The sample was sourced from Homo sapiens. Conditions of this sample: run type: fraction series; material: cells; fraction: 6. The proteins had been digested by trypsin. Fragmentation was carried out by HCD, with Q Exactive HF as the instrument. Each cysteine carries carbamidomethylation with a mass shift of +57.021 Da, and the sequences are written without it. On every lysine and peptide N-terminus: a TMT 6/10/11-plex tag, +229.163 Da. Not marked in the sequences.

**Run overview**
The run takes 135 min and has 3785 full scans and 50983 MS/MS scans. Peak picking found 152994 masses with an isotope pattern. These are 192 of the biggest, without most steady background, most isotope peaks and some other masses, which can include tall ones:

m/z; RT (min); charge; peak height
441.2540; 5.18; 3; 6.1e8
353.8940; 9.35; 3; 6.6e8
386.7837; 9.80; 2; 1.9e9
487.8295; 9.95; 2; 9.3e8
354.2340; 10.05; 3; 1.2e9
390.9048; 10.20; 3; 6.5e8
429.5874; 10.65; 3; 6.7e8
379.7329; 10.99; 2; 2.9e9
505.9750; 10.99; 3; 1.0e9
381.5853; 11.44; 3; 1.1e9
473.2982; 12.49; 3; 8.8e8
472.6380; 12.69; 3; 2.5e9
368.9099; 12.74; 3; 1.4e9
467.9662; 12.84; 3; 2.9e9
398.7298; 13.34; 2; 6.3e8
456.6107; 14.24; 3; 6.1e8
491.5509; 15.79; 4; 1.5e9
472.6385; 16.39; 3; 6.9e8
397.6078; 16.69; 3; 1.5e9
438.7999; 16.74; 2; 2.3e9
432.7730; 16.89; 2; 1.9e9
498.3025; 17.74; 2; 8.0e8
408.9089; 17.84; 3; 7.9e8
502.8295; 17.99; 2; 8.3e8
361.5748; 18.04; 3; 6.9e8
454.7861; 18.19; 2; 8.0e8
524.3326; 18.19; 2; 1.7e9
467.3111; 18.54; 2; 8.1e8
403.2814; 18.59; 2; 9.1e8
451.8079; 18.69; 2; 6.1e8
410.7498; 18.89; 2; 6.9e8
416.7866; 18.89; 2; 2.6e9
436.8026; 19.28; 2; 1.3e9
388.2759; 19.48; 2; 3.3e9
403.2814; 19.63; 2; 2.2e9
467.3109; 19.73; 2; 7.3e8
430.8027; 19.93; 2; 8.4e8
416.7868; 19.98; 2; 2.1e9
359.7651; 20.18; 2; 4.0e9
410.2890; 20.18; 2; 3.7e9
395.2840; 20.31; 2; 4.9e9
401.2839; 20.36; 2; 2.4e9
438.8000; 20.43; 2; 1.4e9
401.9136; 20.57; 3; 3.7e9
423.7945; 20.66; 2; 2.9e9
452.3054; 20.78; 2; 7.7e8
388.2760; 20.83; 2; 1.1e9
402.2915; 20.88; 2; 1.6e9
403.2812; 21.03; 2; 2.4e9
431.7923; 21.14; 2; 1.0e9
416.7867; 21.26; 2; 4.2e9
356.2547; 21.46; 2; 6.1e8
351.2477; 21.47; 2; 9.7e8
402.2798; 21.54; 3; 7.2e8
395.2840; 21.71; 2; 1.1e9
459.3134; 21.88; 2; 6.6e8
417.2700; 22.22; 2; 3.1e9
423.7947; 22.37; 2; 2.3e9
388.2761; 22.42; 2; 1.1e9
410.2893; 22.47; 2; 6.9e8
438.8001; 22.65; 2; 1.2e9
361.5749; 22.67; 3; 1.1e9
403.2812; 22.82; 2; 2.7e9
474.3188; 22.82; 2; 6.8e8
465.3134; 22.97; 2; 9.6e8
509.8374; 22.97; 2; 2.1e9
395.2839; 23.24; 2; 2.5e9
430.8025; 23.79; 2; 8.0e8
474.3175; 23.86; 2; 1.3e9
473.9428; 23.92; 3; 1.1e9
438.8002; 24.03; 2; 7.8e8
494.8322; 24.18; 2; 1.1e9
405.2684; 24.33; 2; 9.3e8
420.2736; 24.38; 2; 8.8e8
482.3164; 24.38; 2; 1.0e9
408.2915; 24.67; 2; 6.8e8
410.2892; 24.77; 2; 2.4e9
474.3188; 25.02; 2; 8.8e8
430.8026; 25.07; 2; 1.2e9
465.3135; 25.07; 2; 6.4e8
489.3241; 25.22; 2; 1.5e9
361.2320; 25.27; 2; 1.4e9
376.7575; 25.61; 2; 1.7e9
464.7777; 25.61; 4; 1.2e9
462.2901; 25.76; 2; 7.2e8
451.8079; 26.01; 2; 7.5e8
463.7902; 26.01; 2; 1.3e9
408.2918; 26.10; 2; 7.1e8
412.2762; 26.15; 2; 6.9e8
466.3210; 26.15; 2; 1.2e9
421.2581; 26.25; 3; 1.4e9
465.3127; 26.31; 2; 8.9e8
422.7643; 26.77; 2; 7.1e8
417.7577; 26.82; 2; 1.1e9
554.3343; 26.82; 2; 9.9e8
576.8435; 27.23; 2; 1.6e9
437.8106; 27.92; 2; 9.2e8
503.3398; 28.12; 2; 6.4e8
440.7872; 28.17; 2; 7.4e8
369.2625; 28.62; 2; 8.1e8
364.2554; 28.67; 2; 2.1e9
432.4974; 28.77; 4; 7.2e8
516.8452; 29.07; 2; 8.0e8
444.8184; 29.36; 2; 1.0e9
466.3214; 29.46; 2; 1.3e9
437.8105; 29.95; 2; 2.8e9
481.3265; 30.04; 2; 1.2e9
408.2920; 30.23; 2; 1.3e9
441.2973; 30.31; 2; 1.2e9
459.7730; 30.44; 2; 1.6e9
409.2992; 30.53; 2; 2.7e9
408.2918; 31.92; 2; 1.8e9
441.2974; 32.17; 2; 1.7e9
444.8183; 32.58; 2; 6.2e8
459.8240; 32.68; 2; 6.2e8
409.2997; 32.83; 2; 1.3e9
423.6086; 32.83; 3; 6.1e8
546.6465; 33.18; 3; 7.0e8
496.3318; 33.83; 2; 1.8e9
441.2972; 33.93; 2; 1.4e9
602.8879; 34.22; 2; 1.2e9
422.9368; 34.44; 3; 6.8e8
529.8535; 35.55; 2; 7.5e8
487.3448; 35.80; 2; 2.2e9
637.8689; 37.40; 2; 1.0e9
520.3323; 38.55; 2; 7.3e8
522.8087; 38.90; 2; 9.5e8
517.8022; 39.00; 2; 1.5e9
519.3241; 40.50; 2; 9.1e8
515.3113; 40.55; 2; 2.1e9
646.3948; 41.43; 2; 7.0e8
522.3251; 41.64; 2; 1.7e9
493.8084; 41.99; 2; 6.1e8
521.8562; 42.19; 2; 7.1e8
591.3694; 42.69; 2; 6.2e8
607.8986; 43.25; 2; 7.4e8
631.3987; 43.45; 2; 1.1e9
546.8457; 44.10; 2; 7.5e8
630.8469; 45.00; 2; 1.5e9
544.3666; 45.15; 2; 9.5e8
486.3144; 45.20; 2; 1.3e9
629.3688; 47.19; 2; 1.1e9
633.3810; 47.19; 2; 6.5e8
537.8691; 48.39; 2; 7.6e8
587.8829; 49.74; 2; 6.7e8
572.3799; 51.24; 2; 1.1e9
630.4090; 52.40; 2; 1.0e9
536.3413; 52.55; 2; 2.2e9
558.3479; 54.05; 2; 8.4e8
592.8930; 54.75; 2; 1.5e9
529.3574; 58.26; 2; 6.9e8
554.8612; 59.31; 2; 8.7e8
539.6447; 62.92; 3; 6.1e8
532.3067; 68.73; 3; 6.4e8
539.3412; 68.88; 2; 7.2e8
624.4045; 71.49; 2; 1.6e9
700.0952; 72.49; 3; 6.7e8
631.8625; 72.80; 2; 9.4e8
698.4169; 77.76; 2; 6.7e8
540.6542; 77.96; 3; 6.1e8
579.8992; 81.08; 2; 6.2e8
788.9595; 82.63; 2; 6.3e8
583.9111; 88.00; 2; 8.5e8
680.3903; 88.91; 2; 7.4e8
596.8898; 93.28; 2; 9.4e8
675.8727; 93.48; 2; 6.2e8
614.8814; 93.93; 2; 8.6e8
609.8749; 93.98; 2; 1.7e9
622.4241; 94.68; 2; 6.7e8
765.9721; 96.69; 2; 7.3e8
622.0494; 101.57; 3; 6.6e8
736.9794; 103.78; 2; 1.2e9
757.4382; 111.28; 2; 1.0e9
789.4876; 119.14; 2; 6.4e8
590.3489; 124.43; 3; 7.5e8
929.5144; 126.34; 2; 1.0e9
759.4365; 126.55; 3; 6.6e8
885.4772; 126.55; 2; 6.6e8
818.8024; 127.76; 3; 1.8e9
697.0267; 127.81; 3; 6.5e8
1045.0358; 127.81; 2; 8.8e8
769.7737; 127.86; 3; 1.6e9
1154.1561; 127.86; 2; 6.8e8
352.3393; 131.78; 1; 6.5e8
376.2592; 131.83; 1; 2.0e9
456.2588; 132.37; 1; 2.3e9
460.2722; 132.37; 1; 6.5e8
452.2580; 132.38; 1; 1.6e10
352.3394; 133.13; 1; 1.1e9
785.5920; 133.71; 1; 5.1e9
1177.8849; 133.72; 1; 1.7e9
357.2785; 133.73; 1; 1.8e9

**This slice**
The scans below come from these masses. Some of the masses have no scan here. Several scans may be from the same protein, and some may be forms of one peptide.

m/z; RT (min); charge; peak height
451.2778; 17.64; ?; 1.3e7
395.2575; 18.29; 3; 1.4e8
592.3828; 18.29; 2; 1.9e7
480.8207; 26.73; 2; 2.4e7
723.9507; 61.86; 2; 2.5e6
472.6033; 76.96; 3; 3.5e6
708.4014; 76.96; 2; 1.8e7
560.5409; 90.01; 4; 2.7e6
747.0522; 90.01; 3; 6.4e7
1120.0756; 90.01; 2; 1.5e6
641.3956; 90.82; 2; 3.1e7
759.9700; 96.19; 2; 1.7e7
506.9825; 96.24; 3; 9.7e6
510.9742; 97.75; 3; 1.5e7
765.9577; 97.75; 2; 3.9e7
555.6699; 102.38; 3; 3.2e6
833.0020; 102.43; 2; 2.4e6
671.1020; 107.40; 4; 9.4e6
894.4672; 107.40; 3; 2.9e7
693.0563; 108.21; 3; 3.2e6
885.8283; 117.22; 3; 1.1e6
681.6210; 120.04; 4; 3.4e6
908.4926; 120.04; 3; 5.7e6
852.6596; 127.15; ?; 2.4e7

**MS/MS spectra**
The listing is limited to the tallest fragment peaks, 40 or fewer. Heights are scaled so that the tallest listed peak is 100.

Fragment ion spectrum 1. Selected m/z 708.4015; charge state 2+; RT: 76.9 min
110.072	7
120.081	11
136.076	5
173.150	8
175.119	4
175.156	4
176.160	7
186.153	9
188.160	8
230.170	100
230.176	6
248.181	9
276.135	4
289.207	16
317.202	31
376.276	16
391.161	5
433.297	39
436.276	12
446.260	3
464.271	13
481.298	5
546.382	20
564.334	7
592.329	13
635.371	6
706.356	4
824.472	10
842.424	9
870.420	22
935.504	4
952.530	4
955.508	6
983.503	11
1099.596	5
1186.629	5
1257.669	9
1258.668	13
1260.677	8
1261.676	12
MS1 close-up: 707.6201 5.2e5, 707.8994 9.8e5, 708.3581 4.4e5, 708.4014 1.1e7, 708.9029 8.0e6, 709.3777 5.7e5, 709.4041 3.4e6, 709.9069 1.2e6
Fragment matches:
120.08 → imm(F)
136.08 → imm(Y)
230.17 → tag ion
276.14 → internal FQ
289.21 → a1
317.20 → b1
376.28 → y1
391.16 → internal FQD
433.30 → y2
436.28 → a2
446.26 → b2-H2O
464.27 → b2
546.38 → y3
564.33 → a3
592.33 → b3
824.47 → y5
842.42 → a5
870.42 → b5
935.50 → y6-NH3
952.53 → y6
955.51 → a6
983.50 → b6
1099.60 → y7
Peptide candidates:
1. SFQDYLGK - very high, 99%

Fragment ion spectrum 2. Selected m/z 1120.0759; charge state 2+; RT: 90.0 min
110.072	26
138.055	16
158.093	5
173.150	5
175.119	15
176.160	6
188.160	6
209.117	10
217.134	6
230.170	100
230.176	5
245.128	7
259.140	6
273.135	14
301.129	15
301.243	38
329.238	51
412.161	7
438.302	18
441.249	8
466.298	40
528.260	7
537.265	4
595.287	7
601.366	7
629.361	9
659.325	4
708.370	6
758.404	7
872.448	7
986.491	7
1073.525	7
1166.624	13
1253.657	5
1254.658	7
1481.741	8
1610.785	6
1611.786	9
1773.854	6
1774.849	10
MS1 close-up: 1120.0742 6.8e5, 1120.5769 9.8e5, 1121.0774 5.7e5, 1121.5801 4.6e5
Fragment matches:
110.07 → imm(H)
158.09 → y1-NH3
175.12 → y1
217.13 → internal PF-CO
230.17 → tag ion
245.13 → internal PF
259.14 → y2-NH3
273.14 → internal HY-CO
301.13 → internal HY
301.24 → a1
329.24 → b1
438.30 → a2
466.30 → b2
595.29 → y5
601.37 → a3
629.36 → b3
659.33 → b9²⁺
708.37 → y6
758.40 → b4
872.45 → b5
986.49 → b6
1073.53 → b7
1166.62 → y10
1253.66 → y11
1254.66 → y11 iso1
1481.74 → y13
1610.79 → y14
1611.79 → y14 iso1
1773.85 → y15
1774.85 → y15 iso1
Peptide candidates:
1. VHYENNSPFLTITSMTR - very high, 99%

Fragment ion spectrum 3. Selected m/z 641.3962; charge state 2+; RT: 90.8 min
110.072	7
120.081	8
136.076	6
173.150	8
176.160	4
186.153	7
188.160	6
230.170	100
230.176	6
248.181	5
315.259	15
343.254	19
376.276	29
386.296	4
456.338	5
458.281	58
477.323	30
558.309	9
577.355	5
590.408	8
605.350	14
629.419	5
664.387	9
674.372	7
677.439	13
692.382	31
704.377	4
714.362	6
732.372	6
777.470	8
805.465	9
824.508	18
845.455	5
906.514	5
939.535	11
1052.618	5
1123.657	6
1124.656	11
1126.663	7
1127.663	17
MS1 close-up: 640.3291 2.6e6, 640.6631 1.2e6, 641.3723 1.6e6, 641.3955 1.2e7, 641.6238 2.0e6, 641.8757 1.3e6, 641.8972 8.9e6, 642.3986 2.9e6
Fragment matches:
120.08 → imm(F)
230.17 → tag ion
315.26 → a1
343.25 → b1
376.28 → y1
458.28 → b2
477.32 → y2
577.36 → a3
590.41 → y3
605.35 → b3
664.39 → a4
674.37 → b4-H2O
677.44 → y4
692.38 → b4
777.47 → a5
805.47 → b5
824.51 → y5
906.51 → b6
939.54 → y6
Peptide candidates:
1. LDFSITK - very high, 99%

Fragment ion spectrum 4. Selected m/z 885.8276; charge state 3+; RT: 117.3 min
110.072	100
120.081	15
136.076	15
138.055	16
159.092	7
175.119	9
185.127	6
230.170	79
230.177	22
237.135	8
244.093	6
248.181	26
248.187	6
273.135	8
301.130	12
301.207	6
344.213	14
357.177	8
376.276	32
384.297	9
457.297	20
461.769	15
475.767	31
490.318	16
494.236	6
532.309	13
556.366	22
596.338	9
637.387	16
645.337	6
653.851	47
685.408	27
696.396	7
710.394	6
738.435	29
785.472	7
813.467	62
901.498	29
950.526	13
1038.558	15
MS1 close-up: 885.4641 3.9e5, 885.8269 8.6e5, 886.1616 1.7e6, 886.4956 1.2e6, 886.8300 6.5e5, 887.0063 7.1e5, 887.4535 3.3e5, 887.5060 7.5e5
Fragment matches:
110.07 → imm(H)
120.08 → imm(F)
136.08 → imm(Y)
230.17 → tag ion
237.14 → internal VH
244.09 → internal QD
273.14 → internal HY-CO
301.13 → internal HY
344.21 → b1
357.18 → internal VEQ
376.28 → y1
457.30 → b2
475.77 → b6²⁺
490.32 → y2
494.24 → internal VEQH
532.31 → b7²⁺
556.37 → b3
596.34 → b8²⁺
637.39 → y3
645.34 → b9-NH3²⁺
653.85 → b9²⁺
685.41 → b4
710.39 → b10²⁺
738.44 → y4
785.47 → a5
813.47 → b5
901.50 → y5
950.53 → b6
1038.56 → y6
Peptide candidates:
1. NLVEQHIQDIVVHYTFNK - very high, 99%

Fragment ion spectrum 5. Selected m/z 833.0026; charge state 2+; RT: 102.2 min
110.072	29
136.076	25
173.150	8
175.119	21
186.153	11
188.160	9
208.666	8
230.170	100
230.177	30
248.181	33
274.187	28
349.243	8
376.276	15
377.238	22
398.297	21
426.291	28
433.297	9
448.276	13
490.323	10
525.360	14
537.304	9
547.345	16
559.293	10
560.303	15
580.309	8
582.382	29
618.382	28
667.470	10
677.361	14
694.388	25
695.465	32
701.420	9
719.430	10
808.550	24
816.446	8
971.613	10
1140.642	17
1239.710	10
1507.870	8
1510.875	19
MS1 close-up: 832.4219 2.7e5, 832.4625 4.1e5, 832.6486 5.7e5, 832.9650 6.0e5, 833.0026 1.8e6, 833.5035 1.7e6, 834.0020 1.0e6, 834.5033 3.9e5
Fragment matches:
136.08 → imm(Y)
175.12 → y1
230.17 → tag ion
274.19 → y2
398.30 → a2
426.29 → b2
525.36 → b3
580.31 → y5-NH3
582.38 → b4
667.47 → a5
677.36 → y6-NH3
694.39 → y6
695.47 → b5
808.55 → b6
971.61 → b7
1140.64 → y10
1239.71 → y11
Peptide candidates:
1. PVVGIIYPPPEVR - very high, 99%

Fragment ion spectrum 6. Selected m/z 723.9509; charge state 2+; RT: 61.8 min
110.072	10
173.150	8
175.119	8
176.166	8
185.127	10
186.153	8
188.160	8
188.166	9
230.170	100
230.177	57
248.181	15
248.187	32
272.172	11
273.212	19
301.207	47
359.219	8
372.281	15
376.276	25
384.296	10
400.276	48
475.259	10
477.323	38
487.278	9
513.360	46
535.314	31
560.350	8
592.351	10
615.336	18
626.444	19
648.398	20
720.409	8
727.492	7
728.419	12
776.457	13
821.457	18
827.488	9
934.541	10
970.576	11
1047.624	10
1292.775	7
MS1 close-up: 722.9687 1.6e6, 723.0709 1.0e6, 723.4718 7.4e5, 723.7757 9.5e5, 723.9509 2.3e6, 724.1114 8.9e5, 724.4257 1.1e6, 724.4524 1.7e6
Fragment matches:
230.17 → tag ion
273.21 → a1
301.21 → b1
372.28 → a2
376.28 → y1
400.28 → b2
477.32 → y2
513.36 → b3
592.35 → y3
626.44 → b4
720.41 → y4
727.49 → b5
821.46 → y5
934.54 → y6
970.58 → b7
1047.62 → y7
Peptide candidates:
1. AVLLTQDTK - very high, 99%

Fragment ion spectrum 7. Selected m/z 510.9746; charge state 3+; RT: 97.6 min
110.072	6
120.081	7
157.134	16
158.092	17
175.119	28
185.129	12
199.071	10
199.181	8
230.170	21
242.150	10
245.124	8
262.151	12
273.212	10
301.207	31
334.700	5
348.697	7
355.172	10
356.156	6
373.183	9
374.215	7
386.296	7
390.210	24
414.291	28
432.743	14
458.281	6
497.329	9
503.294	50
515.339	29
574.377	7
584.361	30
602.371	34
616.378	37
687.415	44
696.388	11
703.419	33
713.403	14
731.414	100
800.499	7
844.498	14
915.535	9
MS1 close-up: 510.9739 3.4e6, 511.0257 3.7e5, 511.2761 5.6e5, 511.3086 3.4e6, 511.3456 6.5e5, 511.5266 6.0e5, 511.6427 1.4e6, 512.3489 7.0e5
Fragment matches:
157.13 → internal IA-CO
158.09 → y1-NH3
175.12 → y1
185.13 → internal IA
230.17 → tag ion
242.15 → internal LQ
245.12 → y2-NH3
262.15 → y2
273.21 → a1
301.21 → b1
373.18 → y3-NH3
386.30 → a2
390.21 → y3
414.29 → b2
497.33 → b3-H2O
503.29 → y4
515.34 → b3
574.38 → a4
584.36 → b4-H2O
602.37 → b4
616.38 → y5
687.42 → y6
703.42 → a5
713.40 → b5-H2O
731.41 → b5
800.50 → y7
844.50 → b6
915.54 → b7
Peptide candidates:
1. ALTSEIALLQSR - very high, 99%

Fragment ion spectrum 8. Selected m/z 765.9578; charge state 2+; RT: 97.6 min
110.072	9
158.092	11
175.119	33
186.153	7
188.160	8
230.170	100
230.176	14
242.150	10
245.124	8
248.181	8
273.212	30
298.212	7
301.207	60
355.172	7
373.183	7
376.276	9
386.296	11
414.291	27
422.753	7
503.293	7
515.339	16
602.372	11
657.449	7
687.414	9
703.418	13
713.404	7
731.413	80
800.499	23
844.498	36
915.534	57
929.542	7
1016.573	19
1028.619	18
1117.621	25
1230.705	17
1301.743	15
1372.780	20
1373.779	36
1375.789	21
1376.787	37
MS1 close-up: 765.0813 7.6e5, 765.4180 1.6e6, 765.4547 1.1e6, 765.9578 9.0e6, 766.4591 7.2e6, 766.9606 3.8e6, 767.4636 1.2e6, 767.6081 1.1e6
Same neutral mass as scan 7, at another charge and at about the same time. Shared peaks include scan 7's b4, b5, b6, b7, y1, y4, y6 and y7.
Fragment matches:
158.09 → y1-NH3
175.12 → y1
230.17 → tag ion
242.15 → internal LQ
245.12 → y2-NH3
273.21 → a1
298.21 → internal IAL
301.21 → b1
373.18 → y3-NH3
386.30 → a2
414.29 → b2
503.29 → y4
515.34 → b3
602.37 → b4
687.41 → y6
703.42 → a5
713.40 → b5-H2O
731.41 → b5
800.50 → y7
844.50 → b6
915.53 → b7
929.54 → y8
1016.57 → y9
1028.62 → b8
1117.62 → y10
1230.71 → y11
Peptide candidates:
1. ALTSEIALLQSR - very high, 99%

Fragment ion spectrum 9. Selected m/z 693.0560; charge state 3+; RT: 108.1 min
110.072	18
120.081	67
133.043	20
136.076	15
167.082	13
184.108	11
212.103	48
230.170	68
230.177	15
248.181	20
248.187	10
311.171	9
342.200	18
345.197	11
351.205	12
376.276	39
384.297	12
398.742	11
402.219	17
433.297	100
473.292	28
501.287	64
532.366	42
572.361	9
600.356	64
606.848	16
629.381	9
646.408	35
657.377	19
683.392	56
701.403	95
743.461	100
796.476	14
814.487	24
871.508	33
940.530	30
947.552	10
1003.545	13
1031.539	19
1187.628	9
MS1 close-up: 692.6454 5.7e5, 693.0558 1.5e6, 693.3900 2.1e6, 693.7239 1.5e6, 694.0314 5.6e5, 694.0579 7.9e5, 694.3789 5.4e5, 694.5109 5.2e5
Fragment matches:
120.08 → imm(F)
133.04 → imm(C(cam))
184.11 → internal PN-CO
212.10 → internal PN
230.17 → tag ion
311.17 → internal PNV
345.20 → b1
376.28 → y1
402.22 → b2
433.30 → y2
473.29 → a3
501.29 → b3
532.37 → y3
572.36 → a4
600.36 → b4
629.38 → y4-NH3
646.41 → y4
683.39 → b5-H2O
701.40 → b5
743.46 → y5
796.48 → b6-H2O
814.49 → b6
871.51 → b7
947.55 → y7
1003.55 → a8
1031.54 → b8
1187.63 → b10
Peptide candidates:
1. DGVVTIGCVGFPNVGK - very high, 99%

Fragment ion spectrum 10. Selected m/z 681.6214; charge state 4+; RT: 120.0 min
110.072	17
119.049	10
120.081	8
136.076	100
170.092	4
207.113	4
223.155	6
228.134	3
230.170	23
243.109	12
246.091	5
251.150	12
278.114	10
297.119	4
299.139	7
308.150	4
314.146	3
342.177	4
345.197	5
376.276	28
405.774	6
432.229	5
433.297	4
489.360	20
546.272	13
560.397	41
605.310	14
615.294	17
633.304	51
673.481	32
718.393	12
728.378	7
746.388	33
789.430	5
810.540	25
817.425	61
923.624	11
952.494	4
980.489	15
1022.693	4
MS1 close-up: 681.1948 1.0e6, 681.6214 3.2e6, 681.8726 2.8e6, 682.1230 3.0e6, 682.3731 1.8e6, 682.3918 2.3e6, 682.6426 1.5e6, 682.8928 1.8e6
Fragment matches:
110.07 → imm(H)
136.08 → imm(Y)
223.16 → internal IH-CO
228.13 → internal GAV
230.17 → tag ion
243.11 → internal ANG
246.09 → internal NM
251.15 → internal IH
278.11 → internal YN
314.15 → internal ANGA
342.18 → internal NGAV
345.20 → b1
376.28 → y1
405.77 → y5²⁺
432.23 → b2
489.36 → y2
546.27 → b3
560.40 → y3
605.31 → a4
615.29 → b4-H2O
633.30 → b4
673.48 → y4
718.39 → a5
728.38 → b5-H2O
746.39 → b5
789.43 → a6
810.54 → y5
817.43 → b6
923.62 → y6
952.49 → a7
980.49 → b7
1022.69 → y7
Peptide candidates:
1. DSNSLAYYNMANGAVIHLALK - very high, 99%

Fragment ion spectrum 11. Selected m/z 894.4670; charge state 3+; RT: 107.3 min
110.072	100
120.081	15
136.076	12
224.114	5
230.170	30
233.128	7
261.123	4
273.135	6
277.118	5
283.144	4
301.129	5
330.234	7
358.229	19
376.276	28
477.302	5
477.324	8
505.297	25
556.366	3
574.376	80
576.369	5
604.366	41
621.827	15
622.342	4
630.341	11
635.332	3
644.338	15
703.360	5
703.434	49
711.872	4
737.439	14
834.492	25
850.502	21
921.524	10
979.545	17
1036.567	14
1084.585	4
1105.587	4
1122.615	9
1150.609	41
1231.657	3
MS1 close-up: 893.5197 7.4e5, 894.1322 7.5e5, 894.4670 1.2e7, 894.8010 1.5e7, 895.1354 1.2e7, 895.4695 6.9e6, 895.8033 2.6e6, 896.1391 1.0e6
Fragment matches:
110.07 → imm(H)
120.08 → imm(F)
136.08 → imm(Y)
230.17 → tag ion
233.13 → internal PY-CO
261.12 → internal PY
273.14 → internal HY-CO
277.12 → internal FE
301.13 → internal HY
330.23 → a1
358.23 → b1
376.28 → y1
477.30 → a2
477.32 → y2
505.30 → b2
556.37 → y3-H2O
574.38 → y3
576.37 → a3
604.37 → b3
635.33 → b9-H2O²⁺
644.34 → b9²⁺
703.43 → b4
737.44 → y4
834.49 → y5
850.50 → b5
921.52 → y6
979.55 → b6
1036.57 → b7
1084.59 → y7
1122.62 → a8
1150.61 → b8
1231.66 → y8
Peptide candidates:
1. QFVVFEGNHYFYSPYPTK - very high, 99%

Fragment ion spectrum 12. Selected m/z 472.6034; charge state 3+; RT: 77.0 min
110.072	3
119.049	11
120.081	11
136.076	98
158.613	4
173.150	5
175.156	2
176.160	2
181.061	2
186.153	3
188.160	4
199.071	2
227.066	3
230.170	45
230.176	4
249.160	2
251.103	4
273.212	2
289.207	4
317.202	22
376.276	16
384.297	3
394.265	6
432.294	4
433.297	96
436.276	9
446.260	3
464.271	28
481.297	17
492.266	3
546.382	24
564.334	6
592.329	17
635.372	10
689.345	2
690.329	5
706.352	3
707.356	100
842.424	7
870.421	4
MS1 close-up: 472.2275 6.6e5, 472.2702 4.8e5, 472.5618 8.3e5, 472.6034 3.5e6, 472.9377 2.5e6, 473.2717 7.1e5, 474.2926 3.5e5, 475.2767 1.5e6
The same neutral mass as scan 1, in a different charge state and at about the same time. Recurring here: that scan's b1, b2, b3, b5, y1, y2 and y3.
Fragment matches:
120.08 → imm(F)
136.08 → imm(Y)
230.17 → tag ion
289.21 → a1
317.20 → b1
376.28 → y1
433.30 → y2
436.28 → a2
446.26 → b2-H2O
464.27 → b2
546.38 → y3
564.33 → a3
592.33 → b3
689.35 → b4-H2O
690.33 → b4-NH3
707.36 → b4
842.42 → a5
870.42 → b5
Peptide candidates:
1. SFQDYLGK - very high, 99%

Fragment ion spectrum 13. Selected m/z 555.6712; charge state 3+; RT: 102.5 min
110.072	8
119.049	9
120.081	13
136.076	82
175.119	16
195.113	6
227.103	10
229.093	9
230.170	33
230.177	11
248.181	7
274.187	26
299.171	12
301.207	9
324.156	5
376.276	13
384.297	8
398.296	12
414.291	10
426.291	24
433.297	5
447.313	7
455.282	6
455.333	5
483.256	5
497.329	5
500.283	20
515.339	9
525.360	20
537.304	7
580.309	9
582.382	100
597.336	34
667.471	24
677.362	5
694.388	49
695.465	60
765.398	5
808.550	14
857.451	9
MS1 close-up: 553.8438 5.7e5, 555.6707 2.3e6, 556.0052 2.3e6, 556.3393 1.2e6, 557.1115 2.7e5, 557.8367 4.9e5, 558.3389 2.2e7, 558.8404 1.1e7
The same neutral mass as scan 5, at another charge and at about the same time. The peaks in common include that scan's b2, b3, b4, b5, b6, y1, y2 and y6.
Fragment matches:
136.08 → imm(Y)
175.12 → y1
195.11 → internal PP
227.10 → internal PE
230.17 → tag ion
274.19 → y2
299.17 → y5²⁺
324.16 → internal PPE
398.30 → a2
426.29 → b2
483.26 → y4-NH3
500.28 → y4
525.36 → b3
580.31 → y5-NH3
582.38 → b4
597.34 → y5
667.47 → a5
677.36 → y6-NH3
694.39 → y6
695.47 → b5
808.55 → b6
857.45 → y7
Peptide candidates:
1. PVVGIIYPPPEVR - very high, 99%

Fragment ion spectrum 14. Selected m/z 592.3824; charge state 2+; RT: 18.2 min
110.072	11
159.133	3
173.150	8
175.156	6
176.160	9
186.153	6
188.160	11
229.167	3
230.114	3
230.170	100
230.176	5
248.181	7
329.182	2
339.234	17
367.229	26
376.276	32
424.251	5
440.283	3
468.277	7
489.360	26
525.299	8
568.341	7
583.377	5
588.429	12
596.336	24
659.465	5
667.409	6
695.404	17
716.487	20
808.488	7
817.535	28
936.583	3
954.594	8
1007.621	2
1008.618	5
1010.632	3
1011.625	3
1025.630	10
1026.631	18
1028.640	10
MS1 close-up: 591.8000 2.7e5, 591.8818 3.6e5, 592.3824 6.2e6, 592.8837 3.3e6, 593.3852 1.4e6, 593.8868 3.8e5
Fragment matches:
110.07 → imm(H)
230.11 → internal TGA
230.17 → tag ion
329.18 → internal TGAV
339.23 → a1
367.23 → b1
376.28 → y1
440.28 → a2
468.28 → b2
489.36 → y2
525.30 → b3
568.34 → a4
583.38 → p-H2O²⁺
588.43 → y3
596.34 → b4
659.47 → y4
667.41 → a5
695.40 → b5
716.49 → y5
808.49 → b6
817.54 → y6
Peptide candidates:
1. HTGAVLK - very high, 99%

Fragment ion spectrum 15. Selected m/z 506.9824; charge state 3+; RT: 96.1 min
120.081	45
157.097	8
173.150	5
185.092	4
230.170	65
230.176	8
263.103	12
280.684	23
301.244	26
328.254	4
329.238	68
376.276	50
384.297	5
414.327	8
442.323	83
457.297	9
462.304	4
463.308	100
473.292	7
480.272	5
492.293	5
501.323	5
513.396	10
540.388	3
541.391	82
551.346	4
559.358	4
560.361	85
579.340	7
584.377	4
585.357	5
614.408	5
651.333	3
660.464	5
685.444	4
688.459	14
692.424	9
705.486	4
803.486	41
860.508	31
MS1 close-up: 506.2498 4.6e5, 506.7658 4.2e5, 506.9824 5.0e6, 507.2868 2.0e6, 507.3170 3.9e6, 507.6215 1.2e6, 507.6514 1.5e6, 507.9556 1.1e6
Fragment matches:
120.08 → imm(F)
157.10 → internal GV
185.09 → internal PS
230.17 → tag ion
263.10 → internal FD
280.68 → y3²⁺
301.24 → a1
329.24 → b1
376.28 → y1
414.33 → a2
442.32 → b2
463.31 → y2
513.40 → a3
541.39 → b3
560.36 → y3
660.46 → a4
688.46 → b4
803.49 → b5
860.51 → b6
Peptide candidates:
1. VIVFDGVPSK - very high, 99%

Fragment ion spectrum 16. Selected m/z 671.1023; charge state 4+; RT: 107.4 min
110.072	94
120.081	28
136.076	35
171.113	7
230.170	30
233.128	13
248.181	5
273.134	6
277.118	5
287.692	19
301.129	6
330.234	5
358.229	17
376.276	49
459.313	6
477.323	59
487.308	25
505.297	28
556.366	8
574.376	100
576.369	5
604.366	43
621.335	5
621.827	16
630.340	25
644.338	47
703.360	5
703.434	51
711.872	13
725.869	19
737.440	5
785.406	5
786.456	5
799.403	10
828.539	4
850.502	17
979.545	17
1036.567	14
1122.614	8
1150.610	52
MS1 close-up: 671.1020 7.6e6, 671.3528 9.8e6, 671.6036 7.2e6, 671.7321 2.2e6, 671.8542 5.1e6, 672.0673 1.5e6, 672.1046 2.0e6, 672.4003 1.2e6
The same neutral mass as scan 11, in a different charge state and at about the same time. Shared peaks include scan 11's b6, b7, b8, b9²⁺, y1, y2, y3 and y4.
Fragment matches:
110.07 → imm(H)
120.08 → imm(F)
136.08 → imm(Y)
230.17 → tag ion
273.13 → internal HY-CO
277.12 → internal FE
287.69 → y3²⁺
301.13 → internal HY
330.23 → a1
358.23 → b1
376.28 → y1
459.31 → y2-H2O
477.32 → y2
505.30 → b2
556.37 → y3-H2O
574.38 → y3
576.37 → a3
604.37 → b3
644.34 → b9²⁺
703.43 → b4
725.87 → b10²⁺
737.44 → y4
799.40 → b11²⁺
850.50 → b5
979.55 → b6
1036.57 → b7
1122.61 → a8
1150.61 → b8
Peptide candidates:
1. QFVVFEGNHYFYSPYPTK - very high, 99%

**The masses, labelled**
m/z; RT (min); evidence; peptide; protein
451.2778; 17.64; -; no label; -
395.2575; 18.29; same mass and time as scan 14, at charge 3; HTGAVLK; RPN1
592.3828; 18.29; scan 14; HTGAVLK; RPN1
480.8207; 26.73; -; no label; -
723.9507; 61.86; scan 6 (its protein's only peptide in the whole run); AVLLTQDTK; THUMPD3 (rests on one peptide)
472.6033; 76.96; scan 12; SFQDYLGK; GNL1
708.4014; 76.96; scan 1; SFQDYLGK; GNL1
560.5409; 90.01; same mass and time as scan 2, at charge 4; VHYENNSPFLTITSMTR; RPN1
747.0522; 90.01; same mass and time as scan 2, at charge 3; VHYENNSPFLTITSMTR; RPN1
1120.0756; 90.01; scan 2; VHYENNSPFLTITSMTR; RPN1
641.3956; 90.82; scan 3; LDFSITK; RPN1
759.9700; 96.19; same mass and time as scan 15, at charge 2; VIVFDGVPSK; ABCE1
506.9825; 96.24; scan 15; VIVFDGVPSK; ABCE1
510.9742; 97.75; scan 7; ALTSEIALLQSR; RPN1
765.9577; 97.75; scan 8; ALTSEIALLQSR; RPN1
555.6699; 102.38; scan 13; PVVGIIYPPPEVR; SF3A1
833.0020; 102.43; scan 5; PVVGIIYPPPEVR; SF3A1
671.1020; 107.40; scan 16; QFVVFEGNHYFYSPYPTK; RPN1
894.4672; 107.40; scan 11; QFVVFEGNHYFYSPYPTK; RPN1
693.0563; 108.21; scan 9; DGVVTIGCVGFPNVGK; GNL1
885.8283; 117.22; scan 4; NLVEQHIQDIVVHYTFNK; RPN1
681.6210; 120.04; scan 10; DSNSLAYYNMANGAVIHLALK; SF3A1
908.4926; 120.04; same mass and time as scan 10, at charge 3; DSNSLAYYNMANGAVIHLALK; SF3A1
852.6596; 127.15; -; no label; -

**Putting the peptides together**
- Scans 1, 9 and 12: 2 peptides of Guanine nucleotide-binding protein-like 1 (GNL1, P36915). These scans cover residues 151-158 and 358-373 of its 607 residues.
- Scans 2, 3, 4, 7, 8, 11, 14 and 16: 6 peptides of Dolichyl-diphosphooligosaccharide--protein glycosyltransferase subunit 1 (RPN1, P04843). These scans cover residues 152-169, 216-232, 252-258, 415-432, 459-465 and 525-536 of its 607 residues.
- Scans 5, 10 and 13: 2 peptides of Splicing factor 3A subunit 1 (SF3A1, Q15459). These scans cover residues 38-50 and 766-786 of its 793 residues.